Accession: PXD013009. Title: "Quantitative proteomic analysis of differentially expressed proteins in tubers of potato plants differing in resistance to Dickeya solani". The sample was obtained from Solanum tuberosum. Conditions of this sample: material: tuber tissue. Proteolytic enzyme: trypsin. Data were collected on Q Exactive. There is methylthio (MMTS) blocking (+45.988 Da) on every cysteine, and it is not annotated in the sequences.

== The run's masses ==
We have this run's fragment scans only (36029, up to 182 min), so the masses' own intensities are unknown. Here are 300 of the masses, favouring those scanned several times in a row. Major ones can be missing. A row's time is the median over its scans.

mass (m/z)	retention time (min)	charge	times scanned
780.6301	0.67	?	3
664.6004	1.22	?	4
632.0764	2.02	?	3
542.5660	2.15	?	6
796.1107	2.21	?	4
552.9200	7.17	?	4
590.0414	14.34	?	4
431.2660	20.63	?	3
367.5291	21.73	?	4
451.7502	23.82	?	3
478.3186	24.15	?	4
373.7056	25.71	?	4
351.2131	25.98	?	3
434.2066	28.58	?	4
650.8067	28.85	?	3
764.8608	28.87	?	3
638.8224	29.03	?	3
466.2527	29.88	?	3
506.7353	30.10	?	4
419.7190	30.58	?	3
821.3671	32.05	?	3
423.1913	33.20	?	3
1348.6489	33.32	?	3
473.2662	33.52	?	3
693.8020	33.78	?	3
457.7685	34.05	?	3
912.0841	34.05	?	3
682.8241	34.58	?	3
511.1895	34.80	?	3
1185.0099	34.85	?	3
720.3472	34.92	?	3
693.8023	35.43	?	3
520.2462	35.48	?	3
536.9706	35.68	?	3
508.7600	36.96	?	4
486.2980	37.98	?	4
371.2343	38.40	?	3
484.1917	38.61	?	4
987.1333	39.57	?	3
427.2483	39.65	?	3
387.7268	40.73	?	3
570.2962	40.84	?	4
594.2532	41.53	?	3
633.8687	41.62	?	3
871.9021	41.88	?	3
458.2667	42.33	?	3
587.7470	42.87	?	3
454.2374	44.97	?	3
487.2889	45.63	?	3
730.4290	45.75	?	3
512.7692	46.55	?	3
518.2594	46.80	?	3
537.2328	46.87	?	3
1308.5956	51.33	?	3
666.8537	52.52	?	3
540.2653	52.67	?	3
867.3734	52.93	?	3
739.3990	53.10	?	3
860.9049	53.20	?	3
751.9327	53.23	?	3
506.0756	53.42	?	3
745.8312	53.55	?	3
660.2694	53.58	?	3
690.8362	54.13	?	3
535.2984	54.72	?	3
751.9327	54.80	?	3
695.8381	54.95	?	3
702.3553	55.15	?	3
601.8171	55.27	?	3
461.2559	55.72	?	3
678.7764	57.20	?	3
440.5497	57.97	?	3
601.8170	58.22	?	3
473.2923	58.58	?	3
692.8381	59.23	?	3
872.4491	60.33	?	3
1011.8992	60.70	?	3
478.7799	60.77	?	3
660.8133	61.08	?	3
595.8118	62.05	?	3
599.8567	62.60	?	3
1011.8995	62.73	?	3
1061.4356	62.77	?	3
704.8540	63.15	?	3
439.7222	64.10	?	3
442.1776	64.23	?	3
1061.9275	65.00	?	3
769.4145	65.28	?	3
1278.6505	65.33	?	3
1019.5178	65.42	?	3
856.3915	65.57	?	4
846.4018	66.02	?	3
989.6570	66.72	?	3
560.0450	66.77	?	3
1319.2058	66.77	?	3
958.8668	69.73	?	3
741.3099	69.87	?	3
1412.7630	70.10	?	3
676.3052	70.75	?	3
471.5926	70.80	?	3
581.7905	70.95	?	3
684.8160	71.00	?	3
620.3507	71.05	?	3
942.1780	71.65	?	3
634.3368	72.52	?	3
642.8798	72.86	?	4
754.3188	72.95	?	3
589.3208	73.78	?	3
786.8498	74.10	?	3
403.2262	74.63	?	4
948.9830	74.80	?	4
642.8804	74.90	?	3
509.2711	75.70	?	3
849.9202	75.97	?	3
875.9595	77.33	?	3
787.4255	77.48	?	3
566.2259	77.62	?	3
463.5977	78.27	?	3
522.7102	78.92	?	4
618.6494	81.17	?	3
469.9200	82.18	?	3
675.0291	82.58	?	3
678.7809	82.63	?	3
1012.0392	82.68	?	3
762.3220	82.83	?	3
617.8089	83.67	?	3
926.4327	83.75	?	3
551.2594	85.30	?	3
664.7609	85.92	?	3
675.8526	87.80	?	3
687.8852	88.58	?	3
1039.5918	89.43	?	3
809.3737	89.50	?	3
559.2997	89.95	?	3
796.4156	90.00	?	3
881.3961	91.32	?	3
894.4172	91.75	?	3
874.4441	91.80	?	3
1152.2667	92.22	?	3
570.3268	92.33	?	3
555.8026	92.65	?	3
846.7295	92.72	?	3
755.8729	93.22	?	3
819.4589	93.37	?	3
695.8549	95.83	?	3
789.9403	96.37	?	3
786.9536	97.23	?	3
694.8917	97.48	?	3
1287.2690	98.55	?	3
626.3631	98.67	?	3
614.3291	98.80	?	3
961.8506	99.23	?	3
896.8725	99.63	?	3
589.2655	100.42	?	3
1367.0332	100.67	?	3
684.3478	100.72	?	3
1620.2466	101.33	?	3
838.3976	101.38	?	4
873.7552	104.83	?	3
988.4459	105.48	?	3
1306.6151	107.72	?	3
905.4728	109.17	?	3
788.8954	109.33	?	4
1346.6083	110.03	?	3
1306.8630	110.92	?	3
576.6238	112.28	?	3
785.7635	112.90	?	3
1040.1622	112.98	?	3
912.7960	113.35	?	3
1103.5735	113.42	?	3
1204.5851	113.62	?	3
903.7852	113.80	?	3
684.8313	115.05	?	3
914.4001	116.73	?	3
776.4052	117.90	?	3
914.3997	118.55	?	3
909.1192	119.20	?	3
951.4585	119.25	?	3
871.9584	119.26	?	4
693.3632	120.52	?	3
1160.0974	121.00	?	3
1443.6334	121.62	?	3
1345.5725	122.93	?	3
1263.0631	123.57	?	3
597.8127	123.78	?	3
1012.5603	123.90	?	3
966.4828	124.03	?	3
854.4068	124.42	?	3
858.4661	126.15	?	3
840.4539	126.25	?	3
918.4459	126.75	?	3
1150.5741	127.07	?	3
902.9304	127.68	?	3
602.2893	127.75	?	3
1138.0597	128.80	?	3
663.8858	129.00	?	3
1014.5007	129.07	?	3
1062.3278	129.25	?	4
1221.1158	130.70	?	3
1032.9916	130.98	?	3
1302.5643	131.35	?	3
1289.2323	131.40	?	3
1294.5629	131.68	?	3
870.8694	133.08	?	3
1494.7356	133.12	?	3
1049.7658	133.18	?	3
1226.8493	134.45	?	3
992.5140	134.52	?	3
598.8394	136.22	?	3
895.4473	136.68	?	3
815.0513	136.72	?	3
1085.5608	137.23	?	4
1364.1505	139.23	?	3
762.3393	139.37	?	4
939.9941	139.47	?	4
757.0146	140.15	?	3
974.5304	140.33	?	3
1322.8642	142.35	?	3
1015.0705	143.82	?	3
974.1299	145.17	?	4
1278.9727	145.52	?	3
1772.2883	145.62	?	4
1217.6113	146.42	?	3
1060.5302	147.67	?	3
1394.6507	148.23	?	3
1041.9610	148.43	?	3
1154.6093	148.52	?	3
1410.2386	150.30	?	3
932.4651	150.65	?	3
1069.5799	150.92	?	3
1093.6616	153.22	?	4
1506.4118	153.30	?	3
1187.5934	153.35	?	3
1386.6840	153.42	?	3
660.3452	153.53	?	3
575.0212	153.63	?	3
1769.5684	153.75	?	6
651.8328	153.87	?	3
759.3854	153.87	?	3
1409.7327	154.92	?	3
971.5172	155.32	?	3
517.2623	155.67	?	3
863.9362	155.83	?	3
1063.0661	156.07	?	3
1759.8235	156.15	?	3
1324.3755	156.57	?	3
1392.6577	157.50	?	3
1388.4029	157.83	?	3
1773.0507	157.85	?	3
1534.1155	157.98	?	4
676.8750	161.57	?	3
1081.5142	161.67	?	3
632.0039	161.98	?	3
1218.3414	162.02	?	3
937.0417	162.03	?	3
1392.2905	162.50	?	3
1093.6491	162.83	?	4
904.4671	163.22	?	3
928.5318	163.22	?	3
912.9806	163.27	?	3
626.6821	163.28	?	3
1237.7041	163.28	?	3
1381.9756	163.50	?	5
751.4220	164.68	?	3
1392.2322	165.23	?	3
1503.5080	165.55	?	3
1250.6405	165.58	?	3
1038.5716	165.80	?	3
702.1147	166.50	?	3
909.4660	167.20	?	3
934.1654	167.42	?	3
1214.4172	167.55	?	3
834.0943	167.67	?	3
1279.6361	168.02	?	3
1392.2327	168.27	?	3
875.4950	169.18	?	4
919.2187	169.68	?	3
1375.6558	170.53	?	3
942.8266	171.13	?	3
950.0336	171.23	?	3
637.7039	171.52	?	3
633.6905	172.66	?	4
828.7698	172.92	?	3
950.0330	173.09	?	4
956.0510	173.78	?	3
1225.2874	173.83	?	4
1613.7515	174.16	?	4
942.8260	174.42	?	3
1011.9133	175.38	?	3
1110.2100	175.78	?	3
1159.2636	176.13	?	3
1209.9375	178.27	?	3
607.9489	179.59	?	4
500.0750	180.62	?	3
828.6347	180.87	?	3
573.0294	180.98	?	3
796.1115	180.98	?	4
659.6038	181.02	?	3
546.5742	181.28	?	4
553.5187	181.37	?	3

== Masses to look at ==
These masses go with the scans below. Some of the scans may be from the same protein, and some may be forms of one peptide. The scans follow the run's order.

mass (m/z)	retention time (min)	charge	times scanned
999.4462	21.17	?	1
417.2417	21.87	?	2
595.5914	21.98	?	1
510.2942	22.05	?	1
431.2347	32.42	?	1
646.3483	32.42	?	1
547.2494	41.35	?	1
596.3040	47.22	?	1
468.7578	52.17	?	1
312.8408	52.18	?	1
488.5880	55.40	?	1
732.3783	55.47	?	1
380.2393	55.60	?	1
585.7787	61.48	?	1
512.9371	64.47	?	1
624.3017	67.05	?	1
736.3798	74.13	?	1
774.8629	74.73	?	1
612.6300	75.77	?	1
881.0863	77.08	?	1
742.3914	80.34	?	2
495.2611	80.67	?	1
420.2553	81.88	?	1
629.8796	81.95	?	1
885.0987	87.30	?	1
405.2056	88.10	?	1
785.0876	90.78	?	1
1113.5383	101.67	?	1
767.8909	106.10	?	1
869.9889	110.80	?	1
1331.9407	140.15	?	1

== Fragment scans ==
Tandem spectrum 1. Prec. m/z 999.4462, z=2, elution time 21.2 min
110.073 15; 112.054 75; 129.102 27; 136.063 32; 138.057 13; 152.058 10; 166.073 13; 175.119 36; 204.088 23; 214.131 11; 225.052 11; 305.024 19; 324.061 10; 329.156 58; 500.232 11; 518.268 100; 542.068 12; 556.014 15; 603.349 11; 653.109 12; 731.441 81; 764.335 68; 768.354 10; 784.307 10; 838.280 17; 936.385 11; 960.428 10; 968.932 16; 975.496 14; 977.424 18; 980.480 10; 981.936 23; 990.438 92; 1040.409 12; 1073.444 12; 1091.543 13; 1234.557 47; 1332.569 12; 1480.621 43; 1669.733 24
Fragment assignments: {"175.119": "y1 +R", "518.268": "y4 +QNT", "764.335": "y6 +MD", "936.385": "y8 +GD", "1073.444": "y9 +H", "1332.569": "y12 +SAT", "1669.733": "y15 +HTV", "214.131": "b2 +GR", "329.156": "b3 +D", "1234.557": "b12", "1480.621": "b14 +MD", "990.438": "precursor-H2O++", "110.073": "immonium H"}
Interpretation: GRDHTVSATHGDMDQNTR
Probability: 90%
From: RING-type E3 ubiquitin transferase (KY290_012063, A0ABQ7W2F3)

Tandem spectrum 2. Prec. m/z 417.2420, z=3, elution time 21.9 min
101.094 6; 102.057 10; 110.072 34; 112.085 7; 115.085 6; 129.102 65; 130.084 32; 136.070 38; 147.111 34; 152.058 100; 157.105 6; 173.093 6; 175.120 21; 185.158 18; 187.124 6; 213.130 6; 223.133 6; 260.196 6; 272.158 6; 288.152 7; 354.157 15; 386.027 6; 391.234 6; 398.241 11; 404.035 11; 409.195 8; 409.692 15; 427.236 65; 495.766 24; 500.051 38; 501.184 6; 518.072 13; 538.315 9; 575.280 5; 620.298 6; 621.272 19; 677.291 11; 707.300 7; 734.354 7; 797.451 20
Fragment assignments: {"147.111": "y1 +K", "260.196": "y2 +I", "427.236": "b7++", "495.766": "b8++ +H", "129.102": "y1-H2O", "130.084": "y1-NH3", "538.315": "y9-H2O++", "110.072": "immonium H"}
Interpretation: RQSLRPDHIK
Probability: 90%
From: RING-type E3 ubiquitin transferase (KY290_012063, A0ABQ7W2F3)

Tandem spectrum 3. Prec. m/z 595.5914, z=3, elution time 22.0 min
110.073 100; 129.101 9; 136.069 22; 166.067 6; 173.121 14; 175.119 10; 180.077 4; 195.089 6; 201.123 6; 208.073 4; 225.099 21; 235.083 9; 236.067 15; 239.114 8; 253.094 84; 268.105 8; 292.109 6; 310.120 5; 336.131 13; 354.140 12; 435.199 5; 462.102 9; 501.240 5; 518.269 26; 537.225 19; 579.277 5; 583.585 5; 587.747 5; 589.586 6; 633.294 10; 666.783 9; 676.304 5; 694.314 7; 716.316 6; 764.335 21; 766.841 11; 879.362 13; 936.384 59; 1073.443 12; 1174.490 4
Relative to scan 1, the neutral mass is about 213.13 Da lighter. The peaks in common include scan 1's y1, y4, y6, y8 and y9.
Fragment assignments: {"175.119": "y1 +R", "518.269": "y4 +QNT", "633.294": "y5 +D", "764.335": "y6 +M", "879.362": "y7 +D", "936.384": "y8 +G", "1073.443": "y9 +H", "537.225": "y9++", "1174.490": "y10 +T", "587.747": "y10++", "666.783": "y12++ +SA", "716.316": "y13++ +V", "766.841": "y14++ +T", "253.094": "b2 +DH", "354.140": "b3 +T", "501.240": "y4-NH3", "235.083": "b2-H2O", "336.131": "b3-H2O", "435.199": "b4-H2O", "694.314": "b7-H2O", "225.099": "a2", "589.586": "precursor-H2O+++", "195.089": "HG internal", "201.123": "TV internal", "239.114": "HT internal", "110.073": "immonium H"}
Interpretation: DHTVSATHGDMDQNTR
Probability: 99%
From: RING-type E3 ubiquitin transferase (KY290_012063, A0ABQ7W2F3)

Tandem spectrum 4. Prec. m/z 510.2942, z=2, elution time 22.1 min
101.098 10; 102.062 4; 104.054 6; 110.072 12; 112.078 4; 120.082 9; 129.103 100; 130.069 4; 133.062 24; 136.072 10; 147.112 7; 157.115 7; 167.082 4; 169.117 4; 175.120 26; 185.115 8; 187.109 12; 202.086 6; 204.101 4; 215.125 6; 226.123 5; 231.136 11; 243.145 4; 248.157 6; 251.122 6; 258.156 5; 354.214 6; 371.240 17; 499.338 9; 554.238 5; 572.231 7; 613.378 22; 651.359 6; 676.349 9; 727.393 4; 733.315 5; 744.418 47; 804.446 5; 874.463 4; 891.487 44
Fragment assignments: {"175.120": "y1 +R", "371.240": "y3 +PV", "499.338": "y4 +K", "613.378": "y5 +N", "744.418": "y6 +M", "891.487": "y7 +F", "354.214": "y3-NH3", "727.393": "y6-NH3", "874.463": "y7-NH3", "243.145": "NK internal", "104.054": "immonium M", "120.082": "immonium F"}
Interpretation: KFMNKPVR
Probability: 99%
From: RING-type E3 ubiquitin transferase (KY290_012063, A0ABQ7W2F3)

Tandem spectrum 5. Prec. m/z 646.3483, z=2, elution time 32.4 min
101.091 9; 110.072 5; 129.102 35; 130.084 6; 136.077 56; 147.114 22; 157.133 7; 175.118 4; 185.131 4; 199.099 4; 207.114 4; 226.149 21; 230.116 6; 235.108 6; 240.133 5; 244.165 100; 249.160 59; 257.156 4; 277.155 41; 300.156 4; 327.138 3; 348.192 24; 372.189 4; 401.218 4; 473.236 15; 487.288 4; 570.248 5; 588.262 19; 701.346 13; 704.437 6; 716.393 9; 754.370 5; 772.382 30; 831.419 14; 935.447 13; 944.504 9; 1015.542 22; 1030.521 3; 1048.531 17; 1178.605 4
Fragment assignments: {"147.114": "y1 +K", "244.165": "y2 +P", "487.288": "y4 +KD", "716.393": "y6 +TQ", "831.419": "y7 +D", "944.504": "y8 +I", "1015.542": "y9 +A", "1178.605": "y10 +Y", "277.155": "b2 +IY", "348.192": "b3 +A", "1048.531": "b9", "129.102": "y1-H2O", "130.084": "y1-NH3", "1030.521": "b9-H2O", "249.160": "a2", "207.114": "YA-CO internal", "230.116": "TQ internal", "235.108": "YA internal", "300.156": "AID internal", "372.189": "QKD internal", "473.236": "DTQK internal", "136.077": "immonium Y"}
Interpretation: IYAIDTQKDPK
Probability: 99%
From: Selenium-binding protein (LOC102600424, M1BUB0)

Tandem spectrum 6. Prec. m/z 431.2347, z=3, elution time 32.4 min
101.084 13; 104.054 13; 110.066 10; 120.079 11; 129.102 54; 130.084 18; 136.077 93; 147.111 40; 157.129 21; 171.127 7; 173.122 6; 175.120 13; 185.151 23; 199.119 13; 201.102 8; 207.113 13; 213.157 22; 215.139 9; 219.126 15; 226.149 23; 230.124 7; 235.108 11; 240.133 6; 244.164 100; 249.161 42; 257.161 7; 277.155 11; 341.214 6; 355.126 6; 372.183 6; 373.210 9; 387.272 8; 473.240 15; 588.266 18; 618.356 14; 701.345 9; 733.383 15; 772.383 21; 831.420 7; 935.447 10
Same neutral mass as scan 5, at another charge and at about the same time. The peaks in common include that scan's b2, y1, y2 and y7.
Fragment assignments: {"147.111": "y1 +K", "244.164": "y2 +P", "831.420": "y7", "277.155": "b2 +IY", "129.102": "y1-H2O", "130.084": "y1-NH3", "249.161": "a2", "207.113": "YA-CO internal", "235.108": "YA internal", "257.161": "QK internal", "136.077": "immonium Y"}
Interpretation: IYAIDTQKDPK
Probability: 90%
From: Selenium-binding protein (LOC102600424, M1BUB0)

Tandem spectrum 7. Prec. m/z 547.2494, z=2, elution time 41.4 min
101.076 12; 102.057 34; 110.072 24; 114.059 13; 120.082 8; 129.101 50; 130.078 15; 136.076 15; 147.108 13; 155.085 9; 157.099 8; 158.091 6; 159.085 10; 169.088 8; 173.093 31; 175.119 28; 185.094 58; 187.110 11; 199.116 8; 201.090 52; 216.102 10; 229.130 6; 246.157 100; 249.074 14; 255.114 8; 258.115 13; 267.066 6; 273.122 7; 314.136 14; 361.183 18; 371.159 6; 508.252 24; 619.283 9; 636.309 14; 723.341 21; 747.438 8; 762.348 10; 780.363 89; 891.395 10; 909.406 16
Fragment assignments: {"175.119": "y1 +R", "246.157": "y2 +A", "361.183": "y3 +D", "508.252": "y4 +F", "636.309": "y5 +Q", "723.341": "y6 +S", "780.363": "y7 +G", "909.406": "y8 +E", "185.094": "b2 +[Acetyl]-AA", "314.136": "b3 +E", "371.159": "b4 +G", "158.091": "y1-NH3", "229.130": "y2-NH3", "619.283": "y5-NH3", "762.348": "y7-H2O", "891.395": "y8-H2O", "157.099": "a2", "273.122": "GSQ internal", "102.057": "immonium E", "120.082": "immonium F"}
Interpretation: [Acetyl]-AAEGSQFDAR
Probability: 99%
From: RING-type E3 ubiquitin transferase (KY290_012063, A0ABQ7W2F3)

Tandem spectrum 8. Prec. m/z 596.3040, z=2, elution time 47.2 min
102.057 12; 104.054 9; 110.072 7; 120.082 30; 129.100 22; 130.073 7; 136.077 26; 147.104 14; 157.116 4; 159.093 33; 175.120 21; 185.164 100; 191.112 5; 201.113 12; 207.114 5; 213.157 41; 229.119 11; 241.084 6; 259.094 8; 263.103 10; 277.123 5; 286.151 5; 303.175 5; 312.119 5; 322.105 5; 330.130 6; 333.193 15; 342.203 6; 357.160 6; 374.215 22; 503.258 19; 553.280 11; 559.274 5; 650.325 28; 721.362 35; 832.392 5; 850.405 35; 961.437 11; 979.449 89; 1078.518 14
Fragment assignments: {"175.120": "y1 +R", "303.175": "y2 +Q", "374.215": "y3 +A", "503.258": "y4 +E", "650.325": "y5 +F", "721.362": "y6 +A", "850.405": "y7 +E", "979.449": "y8 +E", "1078.518": "y9 +V", "213.157": "b2 +IV", "342.203": "b3 +E", "286.151": "y2-NH3", "832.392": "y7-H2O", "961.437": "y8-H2O", "185.164": "a2", "229.119": "VE internal", "241.084": "EE-H2O internal", "259.094": "EE internal", "312.119": "EEA-H2O internal", "330.130": "EEA internal", "120.082": "immonium F"}
Interpretation: IVEEAFEAQR
Probability: 99%
From: Adenylyl cyclase-associated protein (KY290_005363, A0ABQ7WFC6)

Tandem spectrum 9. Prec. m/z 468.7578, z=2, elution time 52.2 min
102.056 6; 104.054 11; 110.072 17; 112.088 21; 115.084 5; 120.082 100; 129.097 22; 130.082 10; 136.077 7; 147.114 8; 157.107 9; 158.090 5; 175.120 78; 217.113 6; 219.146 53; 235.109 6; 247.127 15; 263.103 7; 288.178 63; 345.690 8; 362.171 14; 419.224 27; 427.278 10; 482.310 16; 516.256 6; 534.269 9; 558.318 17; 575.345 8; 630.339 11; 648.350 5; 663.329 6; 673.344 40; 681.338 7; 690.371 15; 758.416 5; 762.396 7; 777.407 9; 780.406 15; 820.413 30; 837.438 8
Fragment assignments: {"175.120": "y1 +R", "575.345": "y4 +MLR", "288.178": "y4++", "690.371": "y5 +D", "345.690": "y5++", "837.438": "y6 +F", "419.224": "y6++", "362.171": "b3 +VFD", "762.396": "b6 +MLR", "157.107": "y1-H2O", "158.090": "y1-NH3", "427.278": "y3-NH3", "558.318": "y4-NH3", "673.344": "y5-NH3", "820.413": "y6-NH3", "219.146": "a2", "235.109": "FD-CO internal", "263.103": "FD internal", "104.054": "immonium M", "112.088": "immonium R-NH3", "120.082": "immonium F"}
Interpretation: VFDMLRR
Probability: 95%
From: RING-type E3 ubiquitin transferase (KY290_012063, A0ABQ7W2F3)

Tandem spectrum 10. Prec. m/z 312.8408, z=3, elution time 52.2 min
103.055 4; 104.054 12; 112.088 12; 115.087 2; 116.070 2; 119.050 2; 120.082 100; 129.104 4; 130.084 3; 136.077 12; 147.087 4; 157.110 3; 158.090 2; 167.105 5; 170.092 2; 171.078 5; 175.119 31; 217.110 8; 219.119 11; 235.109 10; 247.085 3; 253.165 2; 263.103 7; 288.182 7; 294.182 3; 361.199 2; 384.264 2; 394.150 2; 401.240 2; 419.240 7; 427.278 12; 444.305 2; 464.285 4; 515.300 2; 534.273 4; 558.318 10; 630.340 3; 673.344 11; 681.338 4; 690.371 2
Fragment assignments: {"175.119": "y1 +R", "444.305": "y3 +LR", "690.371": "y5 +DM", "157.110": "y1-H2O", "158.090": "y1-NH3", "427.278": "y3-NH3", "558.318": "y4-NH3", "673.344": "y5-NH3", "235.109": "FD-CO internal", "263.103": "FD internal", "104.054": "immonium M", "112.088": "immonium R-NH3", "120.082": "immonium F"}
Interpretation: VFDMLRR
Probability: 85%
Also possible: another sequence or form - 15%
From: RING-type E3 ubiquitin transferase (KY290_012063, A0ABQ7W2F3)

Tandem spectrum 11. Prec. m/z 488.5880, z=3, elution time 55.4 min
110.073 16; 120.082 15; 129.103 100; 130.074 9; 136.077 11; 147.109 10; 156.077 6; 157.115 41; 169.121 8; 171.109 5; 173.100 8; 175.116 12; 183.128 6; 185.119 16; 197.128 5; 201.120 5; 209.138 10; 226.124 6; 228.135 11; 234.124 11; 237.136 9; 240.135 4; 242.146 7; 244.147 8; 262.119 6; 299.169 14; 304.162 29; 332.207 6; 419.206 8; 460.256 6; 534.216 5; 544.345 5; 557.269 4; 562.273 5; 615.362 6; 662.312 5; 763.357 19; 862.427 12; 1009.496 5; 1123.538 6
Fragment assignments: {"304.162": "y2 +ER", "534.216": "y4 +DD", "662.312": "y5 +K", "763.357": "y6 +T", "862.427": "y7 +V", "1009.496": "y8 +F", "1123.538": "y9 +N", "562.273": "y9++", "228.135": "b3 +GVA", "129.103": "a2", "234.124": "NF-CO internal", "262.119": "NF internal", "299.169": "AIN internal", "120.082": "immonium F"}
Interpretation: GVAINFVTKDDER
Probability: 99%
From: RING-type E3 ubiquitin transferase (KY290_012063, A0ABQ7W2F3)

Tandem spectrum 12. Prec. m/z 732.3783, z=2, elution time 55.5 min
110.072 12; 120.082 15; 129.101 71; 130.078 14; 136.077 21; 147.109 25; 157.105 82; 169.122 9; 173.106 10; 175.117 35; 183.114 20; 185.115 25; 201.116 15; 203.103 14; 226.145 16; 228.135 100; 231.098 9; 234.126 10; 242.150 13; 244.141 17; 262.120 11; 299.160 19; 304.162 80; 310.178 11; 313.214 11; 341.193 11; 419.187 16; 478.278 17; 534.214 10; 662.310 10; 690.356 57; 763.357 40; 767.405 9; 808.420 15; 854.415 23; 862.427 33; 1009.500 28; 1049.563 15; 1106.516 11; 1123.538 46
Same neutral mass as scan 11, at another charge and at about the same time. The peaks in common include scan 11's b3, y2, y4, y5, y6, y7, y8 and y9.
Fragment assignments: {"175.117": "y1 +R", "304.162": "y2 +E", "419.187": "y3 +D", "534.214": "y4 +D", "662.310": "y5 +K", "763.357": "y6 +T", "862.427": "y7 +V", "1009.500": "y8 +F", "1123.538": "y9 +N", "228.135": "b3 +GVA", "1106.516": "y9-NH3", "129.101": "a2", "234.126": "NF-CO internal", "262.120": "NF internal", "120.082": "immonium F"}
Interpretation: GVAINFVTKDDER
Probability: 99%
From: RING-type E3 ubiquitin transferase (KY290_012063, A0ABQ7W2F3)

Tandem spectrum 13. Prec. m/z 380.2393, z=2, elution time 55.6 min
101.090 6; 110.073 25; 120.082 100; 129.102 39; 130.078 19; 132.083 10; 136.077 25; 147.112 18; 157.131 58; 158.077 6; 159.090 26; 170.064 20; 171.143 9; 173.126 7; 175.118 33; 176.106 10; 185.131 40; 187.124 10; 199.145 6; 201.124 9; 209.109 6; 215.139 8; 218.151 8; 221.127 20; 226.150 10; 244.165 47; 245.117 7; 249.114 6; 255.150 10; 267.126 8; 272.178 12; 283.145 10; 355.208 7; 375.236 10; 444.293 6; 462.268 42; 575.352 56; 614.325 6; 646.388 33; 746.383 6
Fragment assignments: {"175.118": "y1 +R", "375.236": "y3 +IS", "462.268": "y4 +S", "575.352": "y5 +I", "646.388": "y6 +A", "185.131": "b2 +IA", "157.131": "a2"}
Interpretation: IAISISR
Probability: 30%
Also possible: LAISLSR - 30%; LALSLSR - 30%
Leucine and isoleucine cannot be told apart here.
From: C2 domain-containing protein (KY290_023746, A0ABQ7VA73)

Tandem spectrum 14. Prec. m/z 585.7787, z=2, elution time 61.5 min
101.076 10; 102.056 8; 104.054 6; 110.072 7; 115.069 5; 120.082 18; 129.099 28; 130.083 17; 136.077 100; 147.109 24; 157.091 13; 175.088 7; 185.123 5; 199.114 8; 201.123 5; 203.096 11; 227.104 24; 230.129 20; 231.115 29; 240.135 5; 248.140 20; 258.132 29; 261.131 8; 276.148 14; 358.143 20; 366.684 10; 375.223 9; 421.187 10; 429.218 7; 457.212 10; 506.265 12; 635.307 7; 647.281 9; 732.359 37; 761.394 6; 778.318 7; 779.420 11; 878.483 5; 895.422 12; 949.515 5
Fragment assignments: {"375.223": "y3 +VEK", "506.265": "y4 +M", "635.307": "y5 +E", "732.359": "y6 +P", "366.684": "y6++", "895.422": "y7 +Y", "421.187": "b3-H2O", "647.281": "b5-H2O", "778.318": "b6-H2O", "248.140": "a2", "227.104": "PE internal", "231.115": "MV internal", "358.143": "PEM internal", "457.212": "PEMV internal", "102.056": "immonium E", "104.054": "immonium M", "120.082": "immonium F", "136.077": "immonium Y"}
Interpretation: QFYPEMVEK
Probability: 98%
From: Selenium-binding protein (LOC102600424, M1BUB0)

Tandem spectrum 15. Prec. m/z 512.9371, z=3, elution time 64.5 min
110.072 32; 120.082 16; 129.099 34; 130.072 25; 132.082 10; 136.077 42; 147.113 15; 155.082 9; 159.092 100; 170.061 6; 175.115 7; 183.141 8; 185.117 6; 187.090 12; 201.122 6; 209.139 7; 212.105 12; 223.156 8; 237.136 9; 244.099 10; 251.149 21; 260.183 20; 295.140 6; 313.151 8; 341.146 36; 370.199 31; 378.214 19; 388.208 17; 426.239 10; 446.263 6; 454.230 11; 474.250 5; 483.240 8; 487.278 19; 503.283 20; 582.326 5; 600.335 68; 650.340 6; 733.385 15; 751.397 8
Fragment assignments: {"147.113": "y1 +K", "446.263": "y4 +GEL", "503.283": "y5 +G", "600.335": "y6 +P", "251.149": "b2 +HL", "388.208": "b3 +H", "487.278": "b4 +V", "650.340": "b5 +Y", "751.397": "b6 +T", "582.326": "y6-H2O", "370.199": "b3-H2O", "733.385": "b6-H2O", "223.156": "a2", "155.082": "PG internal", "209.139": "HV-CO internal", "212.105": "PGG internal", "237.136": "HV internal", "341.146": "PGGE internal", "454.230": "PGGEL internal", "110.072": "immonium H", "136.077": "immonium Y", "159.092": "immonium W"}
Interpretation: HLHVYTWPGGELK
Probability: 99%
From: Selenium-binding protein (LOC102600424, M1BUB0)

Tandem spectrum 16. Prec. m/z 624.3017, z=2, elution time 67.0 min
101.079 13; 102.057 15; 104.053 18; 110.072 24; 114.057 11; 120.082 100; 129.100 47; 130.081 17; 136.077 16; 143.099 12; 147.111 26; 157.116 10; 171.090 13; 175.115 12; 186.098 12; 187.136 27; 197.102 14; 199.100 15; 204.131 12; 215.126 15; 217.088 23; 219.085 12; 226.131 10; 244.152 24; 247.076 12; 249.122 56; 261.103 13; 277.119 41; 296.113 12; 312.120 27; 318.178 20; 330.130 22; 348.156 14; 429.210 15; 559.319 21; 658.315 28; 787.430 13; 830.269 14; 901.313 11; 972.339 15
Fragment assignments: {"147.111": "y1 +K", "204.131": "y2 +G", "318.178": "y3 +N", "559.319": "y5 +LQ", "787.430": "y7 +EV", "114.057": "b1 +[Acetyl]-A", "330.130": "b3 +TD", "429.210": "y4-NH3", "312.120": "b3-H2O", "104.053": "immonium M"}
Interpretation: [Acetyl]-ATDMEVLQNGK
Probability: 99%
From: Selenium-binding protein (LOC102600424, M1BUB0)

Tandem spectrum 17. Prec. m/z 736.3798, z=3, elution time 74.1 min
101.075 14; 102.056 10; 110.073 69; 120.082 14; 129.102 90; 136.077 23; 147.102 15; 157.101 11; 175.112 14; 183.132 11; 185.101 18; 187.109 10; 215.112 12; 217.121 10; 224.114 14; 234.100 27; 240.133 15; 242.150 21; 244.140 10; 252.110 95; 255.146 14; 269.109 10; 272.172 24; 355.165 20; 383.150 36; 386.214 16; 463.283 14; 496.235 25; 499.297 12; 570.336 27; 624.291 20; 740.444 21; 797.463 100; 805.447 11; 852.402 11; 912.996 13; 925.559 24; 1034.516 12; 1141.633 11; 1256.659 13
Fragment assignments: {"272.172": "y2 +PR", "386.214": "y3 +N", "499.297": "y4 +I", "570.336": "y5 +A", "740.444": "y7 +GL", "797.463": "y8 +G", "925.559": "y9 +K", "463.283": "y9++", "1141.633": "y11 +SE", "1256.659": "y12 +D", "912.996": "y17++", "252.110": "b3 +GGH", "383.150": "b4 +M", "496.235": "b5 +L", "624.291": "b6 +Q", "852.402": "b8 +ID", "255.146": "y2-NH3", "234.100": "b3-H2O", "224.114": "a3", "242.150": "LQ internal", "269.109": "HM internal", "102.056": "immonium E", "110.073": "immonium H"}
Interpretation: GGHMLQIDVDSEKGGLAINPR
Probability: 99%
From: Selenium-binding protein (LOC102600424, M1BUB0)

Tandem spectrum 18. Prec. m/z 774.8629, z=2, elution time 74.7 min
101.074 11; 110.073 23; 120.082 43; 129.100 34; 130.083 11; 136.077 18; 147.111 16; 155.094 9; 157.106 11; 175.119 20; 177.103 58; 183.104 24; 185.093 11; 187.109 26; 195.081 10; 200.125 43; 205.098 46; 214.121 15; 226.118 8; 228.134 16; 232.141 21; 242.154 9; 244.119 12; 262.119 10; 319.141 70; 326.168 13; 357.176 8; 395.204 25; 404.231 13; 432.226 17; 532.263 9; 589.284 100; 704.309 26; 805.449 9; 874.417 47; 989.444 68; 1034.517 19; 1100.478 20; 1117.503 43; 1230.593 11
Fragment assignments: {"175.119": "y1 +R", "232.141": "y2 +G", "395.204": "y3 +Y", "532.263": "y4 +H", "589.284": "y5 +G", "704.309": "y6 +D", "874.417": "y8 +VA", "989.444": "y9 +D", "1117.503": "y10 +Q", "1230.593": "y11 +L", "205.098": "b2 +GF", "319.141": "b3 +N", "432.226": "b4 +L", "1100.478": "y10-NH3", "177.103": "a2", "404.231": "a4", "228.134": "NL internal", "262.119": "FN internal", "357.176": "LQD internal", "110.073": "immonium H", "120.082": "immonium F", "136.077": "immonium Y"}
Interpretation: GFNLQDVADGHYGR
Probability: 99%
From: Selenium-binding protein (LOC102600424, M1BUB0)

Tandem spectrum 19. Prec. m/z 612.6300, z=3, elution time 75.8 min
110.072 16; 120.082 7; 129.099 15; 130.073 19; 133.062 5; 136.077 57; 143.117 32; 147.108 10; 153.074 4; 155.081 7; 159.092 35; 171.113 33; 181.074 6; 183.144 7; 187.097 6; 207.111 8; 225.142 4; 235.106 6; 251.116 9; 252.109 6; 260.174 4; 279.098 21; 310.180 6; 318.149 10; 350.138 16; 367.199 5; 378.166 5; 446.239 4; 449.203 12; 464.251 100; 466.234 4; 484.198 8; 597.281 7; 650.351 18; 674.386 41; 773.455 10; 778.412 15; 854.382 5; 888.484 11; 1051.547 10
Fragment assignments: {"650.351": "y6", "778.412": "y8 +GA", "252.109": "b2 +HN", "484.198": "b4 +TM", "597.281": "b5 +I", "854.382": "b8-H2O", "110.072": "immonium H", "120.082": "immonium F", "159.092": "immonium W"}
Interpretation: HNTMISSTWGAPSAFTK
Probability: 90%
From: Selenium-binding protein (LOC102600424, M1BUB0)

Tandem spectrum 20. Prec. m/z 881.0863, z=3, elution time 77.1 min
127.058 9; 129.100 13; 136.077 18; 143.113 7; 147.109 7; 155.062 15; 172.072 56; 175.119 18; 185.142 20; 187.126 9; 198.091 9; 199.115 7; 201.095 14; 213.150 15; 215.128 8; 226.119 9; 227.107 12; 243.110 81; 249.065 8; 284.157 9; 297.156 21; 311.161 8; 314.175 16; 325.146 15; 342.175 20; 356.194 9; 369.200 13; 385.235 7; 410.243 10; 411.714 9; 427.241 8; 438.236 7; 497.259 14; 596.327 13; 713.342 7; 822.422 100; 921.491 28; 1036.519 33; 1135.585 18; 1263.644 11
Fragment assignments: {"175.119": "y1 +R", "369.200": "y3 +GH", "497.259": "y4 +Q", "596.327": "y5 +V", "822.422": "y7 +PE", "411.714": "y7++", "921.491": "y8 +V", "1036.519": "y9 +D", "1135.585": "y10 +V", "1263.644": "y11 +Q", "172.072": "b2 +GN", "243.110": "b3 +A", "342.175": "b4 +V", "438.236": "b5-NH3", "136.077": "immonium Y"}
Interpretation: GNAVLAEAEDGSTYQVDVPEVQGHR
Probability: 99%
From: Selenium-binding protein (LOC102600424, M1BUB0)

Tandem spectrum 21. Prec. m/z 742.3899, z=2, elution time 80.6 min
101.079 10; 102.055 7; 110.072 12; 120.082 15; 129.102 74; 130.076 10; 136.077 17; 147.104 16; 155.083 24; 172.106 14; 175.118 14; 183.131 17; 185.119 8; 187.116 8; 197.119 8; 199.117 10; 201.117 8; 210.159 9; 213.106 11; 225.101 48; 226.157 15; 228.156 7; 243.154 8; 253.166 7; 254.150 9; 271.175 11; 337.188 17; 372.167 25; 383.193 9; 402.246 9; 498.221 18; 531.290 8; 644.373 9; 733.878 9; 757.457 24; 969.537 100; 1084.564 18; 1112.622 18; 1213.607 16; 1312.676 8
Fragment assignments: {"1112.622": "y11", "225.101": "b2 +SH", "372.167": "b3 +F", "129.102": "y1-H2O", "733.878": "precursor-NH3++", "110.072": "immonium H", "120.082": "immonium F"}
Interpretation: SHFPLGPVWSATGK
Probability: 60%
Also possible: another sequence or form - 40%
From: Adenylyl cyclase-associated protein (KY290_005363, A0ABQ7WFC6), if the peptide is right

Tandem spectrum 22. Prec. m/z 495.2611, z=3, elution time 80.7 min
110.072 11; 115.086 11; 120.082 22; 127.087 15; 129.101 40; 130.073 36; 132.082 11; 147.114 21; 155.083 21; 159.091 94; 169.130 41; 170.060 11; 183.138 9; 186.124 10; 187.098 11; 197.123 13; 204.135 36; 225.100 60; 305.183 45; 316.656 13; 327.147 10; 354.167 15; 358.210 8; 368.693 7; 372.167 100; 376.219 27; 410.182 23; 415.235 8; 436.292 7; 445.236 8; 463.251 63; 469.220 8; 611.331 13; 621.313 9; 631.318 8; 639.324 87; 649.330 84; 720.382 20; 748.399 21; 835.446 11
Fragment assignments: {"147.114": "y1 +K", "204.135": "y2 +G", "305.183": "y3 +T", "376.219": "y4 +A", "463.251": "y5 +S", "649.330": "y6 +W", "748.399": "y7 +V", "225.100": "b2 +SH", "372.167": "b3 +F", "469.220": "b4 +P", "639.324": "b6 +LG", "368.693": "b7++ +P", "835.446": "b8 +V", "186.124": "y2-H2O", "358.210": "y4-H2O", "445.236": "y5-H2O", "631.318": "y6-H2O", "316.656": "y6-NH3++", "621.313": "b6-H2O", "611.331": "a6", "127.087": "GP-CO internal", "155.083": "GP internal", "415.235": "FPLG internal", "110.072": "immonium H", "120.082": "immonium F", "159.091": "immonium W"}
Interpretation: SHFPLGPVWSATGK
Probability: 99%
From: Adenylyl cyclase-associated protein (KY290_005363, A0ABQ7WFC6)

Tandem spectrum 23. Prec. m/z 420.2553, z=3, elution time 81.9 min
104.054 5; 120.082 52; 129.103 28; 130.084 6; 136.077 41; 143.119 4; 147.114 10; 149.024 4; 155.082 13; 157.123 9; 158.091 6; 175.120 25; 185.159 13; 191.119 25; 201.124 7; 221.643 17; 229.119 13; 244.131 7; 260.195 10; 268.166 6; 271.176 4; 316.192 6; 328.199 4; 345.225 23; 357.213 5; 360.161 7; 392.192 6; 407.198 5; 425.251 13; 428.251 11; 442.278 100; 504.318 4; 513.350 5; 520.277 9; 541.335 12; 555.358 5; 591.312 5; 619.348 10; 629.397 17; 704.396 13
Fragment assignments: {"175.120": "y1 +R", "345.225": "y3 +GL", "442.278": "y4 +P", "221.643": "y4++", "555.358": "y5 +L", "428.251": "b4", "541.335": "b5 +I", "704.396": "b6 +Y", "158.091": "y1-NH3", "328.199": "y3-NH3", "425.251": "y4-NH3", "155.082": "PG internal", "201.124": "DI-CO internal", "229.119": "DI internal", "244.131": "KD internal", "268.166": "LPG internal", "357.213": "LKD internal", "520.277": "KDIY internal", "136.077": "immonium Y"}
Interpretation: ALKDIYLPGLR
Probability: 99%
From: Adenylyl cyclase-associated protein (KY290_005363, A0ABQ7WFC6)

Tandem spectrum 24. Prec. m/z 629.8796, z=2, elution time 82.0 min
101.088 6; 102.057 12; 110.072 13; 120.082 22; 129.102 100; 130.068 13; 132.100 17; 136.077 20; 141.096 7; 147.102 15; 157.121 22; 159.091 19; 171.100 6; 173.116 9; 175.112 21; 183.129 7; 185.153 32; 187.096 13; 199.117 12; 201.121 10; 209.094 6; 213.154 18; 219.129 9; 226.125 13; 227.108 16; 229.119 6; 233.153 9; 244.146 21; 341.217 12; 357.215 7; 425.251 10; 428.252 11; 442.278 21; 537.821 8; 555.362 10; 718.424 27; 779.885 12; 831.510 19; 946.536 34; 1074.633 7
The same neutral mass as scan 23, at another charge and at about the same time. Shared peaks include that scan's b4, y4 and y5.
Fragment assignments: {"442.278": "y4", "555.362": "y5 +L", "718.424": "y6 +Y", "831.510": "y7 +I", "946.536": "y8 +D", "1074.633": "y9 +K", "537.821": "y9++", "428.252": "b4", "425.251": "y4-NH3", "357.215": "LKD internal", "136.077": "immonium Y"}
Interpretation: ALKDIYLPGLR
Probability: 99%
From: Adenylyl cyclase-associated protein (KY290_005363, A0ABQ7WFC6)

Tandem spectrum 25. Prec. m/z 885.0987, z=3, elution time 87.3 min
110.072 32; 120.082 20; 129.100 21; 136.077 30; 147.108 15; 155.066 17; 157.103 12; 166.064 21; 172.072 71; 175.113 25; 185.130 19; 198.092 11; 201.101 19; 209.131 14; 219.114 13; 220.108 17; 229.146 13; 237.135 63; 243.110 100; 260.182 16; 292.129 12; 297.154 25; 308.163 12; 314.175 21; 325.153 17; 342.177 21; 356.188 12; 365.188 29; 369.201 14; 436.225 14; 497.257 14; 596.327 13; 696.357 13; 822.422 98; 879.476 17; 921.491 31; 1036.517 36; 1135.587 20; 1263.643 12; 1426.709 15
Fragment assignments: {"369.201": "y3 +GHR", "497.257": "y4 +Q", "596.327": "y5 +V", "822.422": "y7 +PE", "921.491": "y8 +V", "1036.517": "y9 +D", "1135.587": "y10 +V", "1263.643": "y11 +Q", "1426.709": "y12 +Y", "172.072": "b2 +GN", "243.110": "b3 +A", "342.177": "b4 +V", "325.153": "b4-NH3", "185.130": "LA internal", "292.129": "YQ internal", "110.072": "immonium H", "136.077": "immonium Y"}
Interpretation: GNAVLAEAEDGSIYQVDVPEVQGHR
Probability: 99%
From: a variant or close relative of Selenium-binding protein (LOC102600424, M1BUB0)

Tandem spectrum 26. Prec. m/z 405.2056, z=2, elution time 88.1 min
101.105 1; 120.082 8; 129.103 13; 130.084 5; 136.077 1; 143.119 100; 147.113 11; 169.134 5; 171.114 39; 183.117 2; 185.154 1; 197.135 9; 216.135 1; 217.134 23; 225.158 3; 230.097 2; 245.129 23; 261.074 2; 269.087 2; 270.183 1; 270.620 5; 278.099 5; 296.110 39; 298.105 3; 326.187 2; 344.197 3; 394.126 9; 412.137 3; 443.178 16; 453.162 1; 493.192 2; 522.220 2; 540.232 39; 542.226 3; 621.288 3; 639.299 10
Fragment assignments: {"147.113": "y1 +K", "296.110": "y2 +C", "443.178": "y3 +F", "540.232": "y4 +P", "270.620": "y4++", "639.299": "y5 +V", "171.114": "b2 +GI", "270.183": "b3 +V", "129.103": "y1-H2O", "130.084": "y1-NH3", "278.099": "y2-H2O", "522.220": "y4-H2O", "143.119": "a2", "217.134": "PF-CO internal", "245.129": "PF internal", "344.197": "VPF internal", "394.126": "PFC internal", "493.192": "VPFC internal", "120.082": "immonium F"}
Interpretation: GIVPFCK
Probability: 99%
From: RING-type E3 ubiquitin transferase (KY290_012063, A0ABQ7W2F3)

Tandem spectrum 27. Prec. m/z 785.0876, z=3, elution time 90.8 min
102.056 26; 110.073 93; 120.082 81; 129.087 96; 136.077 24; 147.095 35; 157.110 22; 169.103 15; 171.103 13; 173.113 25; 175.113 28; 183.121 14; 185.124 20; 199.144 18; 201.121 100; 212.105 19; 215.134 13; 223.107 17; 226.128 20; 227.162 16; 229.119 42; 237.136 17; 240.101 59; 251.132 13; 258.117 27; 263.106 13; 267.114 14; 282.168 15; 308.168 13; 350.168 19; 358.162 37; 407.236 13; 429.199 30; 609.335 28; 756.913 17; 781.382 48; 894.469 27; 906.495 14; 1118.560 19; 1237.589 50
Fragment assignments: {"609.335": "y5", "781.382": "y7 +GD", "894.469": "y8 +I", "1118.560": "y10 +SH", "756.913": "y14++", "906.495": "y17++ +GNK", "229.119": "b2 +DI", "358.162": "b3 +E", "429.199": "b4 +A", "157.110": "y1-H2O", "201.121": "a2", "102.056": "immonium E", "110.073": "immonium H", "136.077": "immonium Y"}
Interpretation: DIEALGNKPALISHIGDISYAR
Probability: 90%
From: Purple acid phosphatase (LOC102586236, M0ZSX2)

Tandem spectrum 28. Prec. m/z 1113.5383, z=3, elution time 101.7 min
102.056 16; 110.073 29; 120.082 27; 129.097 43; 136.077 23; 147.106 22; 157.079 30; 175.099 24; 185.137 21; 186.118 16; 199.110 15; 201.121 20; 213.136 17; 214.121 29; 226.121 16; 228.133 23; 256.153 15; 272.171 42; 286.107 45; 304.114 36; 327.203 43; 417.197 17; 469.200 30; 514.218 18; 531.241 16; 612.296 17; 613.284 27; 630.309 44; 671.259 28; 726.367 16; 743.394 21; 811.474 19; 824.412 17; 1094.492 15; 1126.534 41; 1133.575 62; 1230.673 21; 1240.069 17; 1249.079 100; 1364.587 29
Fragment assignments: {"1133.575": "y9", "1249.079": "y23++", "304.114": "b3 +SSE", "417.197": "b4 +I", "531.241": "b5 +N", "630.309": "b6 +V", "743.394": "b7 +L", "1240.069": "y23-H2O++", "286.107": "b3-H2O", "514.218": "b5-NH3", "612.296": "b6-H2O", "613.284": "b6-NH3", "726.367": "b7-NH3", "214.121": "NV internal", "228.133": "IN internal", "327.203": "INV internal", "102.056": "immonium E", "110.073": "immonium H", "120.082": "immonium F", "136.077": "immonium Y"}
Interpretation: SSEINVLVPGAGADSDWGEHALPQQFSHVYK
Probability: 60%
Also possible: another sequence or form - 40%
From: Adenylyl cyclase-associated protein (KY290_005363, A0ABQ7WFC6), if the peptide is right

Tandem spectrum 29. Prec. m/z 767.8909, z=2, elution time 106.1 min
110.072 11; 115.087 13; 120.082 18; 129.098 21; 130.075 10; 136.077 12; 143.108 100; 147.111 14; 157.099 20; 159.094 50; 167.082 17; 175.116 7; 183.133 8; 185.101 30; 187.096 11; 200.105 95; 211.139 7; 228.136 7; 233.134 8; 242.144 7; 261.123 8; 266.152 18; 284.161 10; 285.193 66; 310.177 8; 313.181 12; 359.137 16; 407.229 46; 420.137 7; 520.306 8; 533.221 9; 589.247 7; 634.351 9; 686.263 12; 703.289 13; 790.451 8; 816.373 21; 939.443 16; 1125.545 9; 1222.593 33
Fragment assignments: {"147.111": "y1 +K", "310.177": "y2 +Y", "407.229": "y3 +P", "520.306": "y4 +I", "634.351": "y5 +N", "790.451": "y7 +GV", "939.443": "y8 +C", "1125.545": "y10 +SV", "1222.593": "y11 +P", "200.105": "b3 +AAG", "313.181": "b4 +I", "115.087": "a2", "285.193": "a4", "266.152": "PSV-H2O internal", "284.161": "PSV internal", "420.137": "CGVN internal", "589.247": "PSVCGV internal", "136.077": "immonium Y"}
Interpretation: AAGIPSVCGVNIPYK
Probability: 99%
From: Non-specific lipid-transfer protein (KY290_023016, A0ABQ7V734)

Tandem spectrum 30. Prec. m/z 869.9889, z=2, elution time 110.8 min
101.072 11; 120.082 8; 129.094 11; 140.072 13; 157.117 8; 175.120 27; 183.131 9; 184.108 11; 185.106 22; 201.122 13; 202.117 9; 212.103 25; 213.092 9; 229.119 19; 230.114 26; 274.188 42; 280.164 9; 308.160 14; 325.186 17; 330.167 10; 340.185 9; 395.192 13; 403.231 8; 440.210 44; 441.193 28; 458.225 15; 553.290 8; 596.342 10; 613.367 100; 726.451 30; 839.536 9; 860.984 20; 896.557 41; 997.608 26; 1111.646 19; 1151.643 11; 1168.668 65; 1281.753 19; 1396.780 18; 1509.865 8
Fragment assignments: {"175.120": "y1 +R", "274.188": "y2 +V", "403.231": "y3 +E", "613.367": "y5 +PL", "726.451": "y6 +L", "839.536": "y7 +L", "896.557": "y8 +G", "997.608": "y9 +T", "1111.646": "y10 +N", "1168.668": "y11 +G", "1281.753": "y12 +L", "1396.780": "y13 +D", "1509.865": "y14 +L", "230.114": "b2 +QT", "458.225": "b4 +LD", "596.342": "y5-NH3", "1151.643": "y11-NH3", "212.103": "b2-H2O", "325.186": "b3-H2O", "440.210": "b4-H2O", "101.072": "a1", "202.117": "a2", "860.984": "precursor-H2O++", "201.122": "LD-CO internal", "229.119": "LD internal", "330.167": "TLD internal", "340.185": "PLE internal"}
Interpretation: QTLDLGNTGLLPLEVR
Probability: 99%
From: Selenium-binding protein (LOC102600424, M1BUB0)

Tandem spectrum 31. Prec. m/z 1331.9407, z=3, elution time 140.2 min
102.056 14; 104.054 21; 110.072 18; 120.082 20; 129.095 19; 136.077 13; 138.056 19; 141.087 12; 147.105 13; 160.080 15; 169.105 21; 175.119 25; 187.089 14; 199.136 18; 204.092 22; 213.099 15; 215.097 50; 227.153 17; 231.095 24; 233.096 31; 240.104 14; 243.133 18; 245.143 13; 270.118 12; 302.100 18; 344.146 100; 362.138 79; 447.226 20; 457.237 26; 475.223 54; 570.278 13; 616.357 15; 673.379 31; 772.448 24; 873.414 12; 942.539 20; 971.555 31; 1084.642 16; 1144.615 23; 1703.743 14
Fragment assignments: {"175.119": "y1 +R", "942.539": "y8", "1144.615": "y10 +AM", "873.414": "y15++", "1703.743": "y29++", "233.096": "b2 +MT", "362.138": "b3 +E", "475.223": "b4 +L", "447.226": "a4", "344.146": "DEV internal", "102.056": "immonium E", "104.054": "immonium M", "110.072": "immonium H", "120.082": "immonium F", "136.077": "immonium Y"}
Interpretation: MTELLGTEQQEFFTSYDEVHDSFDAMGLQENLLR
Probability: 60%
Also possible: another sequence or form - 40%
From: RING-type E3 ubiquitin transferase (KY290_012063, A0ABQ7W2F3), if the peptide is right

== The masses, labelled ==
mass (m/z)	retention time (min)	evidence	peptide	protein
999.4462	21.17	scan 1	GRDHTVSATHGDMDQNTR	RING-type E3 ubiquitin transferase (A0ABQ7W2F3)
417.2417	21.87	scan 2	RQSLRPDHIK	RING-type E3 ubiquitin transferase (A0ABQ7W2F3)
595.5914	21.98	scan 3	DHTVSATHGDMDQNTR	RING-type E3 ubiquitin transferase (A0ABQ7W2F3)
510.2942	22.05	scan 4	KFMNKPVR	RING-type E3 ubiquitin transferase (A0ABQ7W2F3)
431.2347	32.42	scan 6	IYAIDTQKDPK	Selenium-binding protein (M1BUB0)
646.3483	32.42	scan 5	IYAIDTQKDPK	Selenium-binding protein (M1BUB0)
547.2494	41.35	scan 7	[Acetyl]-AAEGSQFDAR	RING-type E3 ubiquitin transferase (A0ABQ7W2F3)
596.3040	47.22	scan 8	IVEEAFEAQR	Adenylyl cyclase-associated protein (A0ABQ7WFC6)
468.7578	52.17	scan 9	VFDMLRR	RING-type E3 ubiquitin transferase (A0ABQ7W2F3)
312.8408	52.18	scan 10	VFDMLRR	RING-type E3 ubiquitin transferase (A0ABQ7W2F3)
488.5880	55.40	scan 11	GVAINFVTKDDER	RING-type E3 ubiquitin transferase (A0ABQ7W2F3)
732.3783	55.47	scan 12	GVAINFVTKDDER	RING-type E3 ubiquitin transferase (A0ABQ7W2F3)
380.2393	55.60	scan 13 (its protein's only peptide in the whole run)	IAISISR (I or L uncertain)	C2 domain-containing protein (A0ABQ7VA73) (rests on one peptide)
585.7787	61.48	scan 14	QFYPEMVEK	Selenium-binding protein (M1BUB0)
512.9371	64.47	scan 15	HLHVYTWPGGELK	Selenium-binding protein (M1BUB0)
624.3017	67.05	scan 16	[Acetyl]-ATDMEVLQNGK	Selenium-binding protein (M1BUB0)
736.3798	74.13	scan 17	GGHMLQIDVDSEKGGLAINPR	Selenium-binding protein (M1BUB0)
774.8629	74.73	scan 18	GFNLQDVADGHYGR	Selenium-binding protein (M1BUB0)
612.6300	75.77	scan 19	HNTMISSTWGAPSAFTK	Selenium-binding protein (M1BUB0)
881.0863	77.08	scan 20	GNAVLAEAEDGSTYQVDVPEVQGHR	Selenium-binding protein (M1BUB0)
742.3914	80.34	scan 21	SHFPLGPVWSATGK (uncertain)	Adenylyl cyclase-associated protein (A0ABQ7WFC6), if the peptide is right
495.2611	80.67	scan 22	SHFPLGPVWSATGK	Adenylyl cyclase-associated protein (A0ABQ7WFC6)
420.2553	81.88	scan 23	ALKDIYLPGLR	Adenylyl cyclase-associated protein (A0ABQ7WFC6)
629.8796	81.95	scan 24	ALKDIYLPGLR	Adenylyl cyclase-associated protein (A0ABQ7WFC6)
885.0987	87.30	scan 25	GNAVLAEAEDGSIYQVDVPEVQGHR	a variant or close relative of Selenium-binding protein (M1BUB0)
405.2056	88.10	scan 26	GIVPFCK	RING-type E3 ubiquitin transferase (A0ABQ7W2F3)
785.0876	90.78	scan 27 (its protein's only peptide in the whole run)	DIEALGNKPALISHIGDISYAR	Purple acid phosphatase (M0ZSX2) (rests on one peptide)
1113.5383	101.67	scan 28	SSEINVLVPGAGADSDWGEHALPQQFSHVYK (uncertain)	Adenylyl cyclase-associated protein (A0ABQ7WFC6), if the peptide is right
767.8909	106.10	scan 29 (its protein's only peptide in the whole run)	AAGIPSVCGVNIPYK	Non-specific lipid-transfer protein (A0ABQ7V734) (rests on one peptide)
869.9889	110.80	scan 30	QTLDLGNTGLLPLEVR	Selenium-binding protein (M1BUB0)
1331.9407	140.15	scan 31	MTELLGTEQQEFFTSYDEVHDSFDAMGLQENLLR (uncertain)	RING-type E3 ubiquitin transferase (A0ABQ7W2F3), if the peptide is right

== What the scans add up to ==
- Scans 1, 2, 3, 4, 7, 9, 10, 11, 12 and 26: 8 peptides of RING-type E3 ubiquitin transferase (KY290_012063, A0ABQ7W2F3). These scans cover residues 695-704, 760-766, 859-874, 923-930, 991-1008 and 1067-1079 of its 1103 residues. Scan 31 may belong here too.
- Scans 5, 6, 14, 15, 16, 17, 18, 19, 20, 25 and 30: 10 peptides of Selenium-binding protein (LOC102600424, M1BUB0) or of its close relatives.
- Scans 8, 22, 23 and 24: 3 peptides of Adenylyl cyclase-associated protein (KY290_005363, A0ABQ7WFC6). These scans cover residues 71-80, 186-196 and 201-214 of its 471 residues. Scans 21 and 28 may belong here too.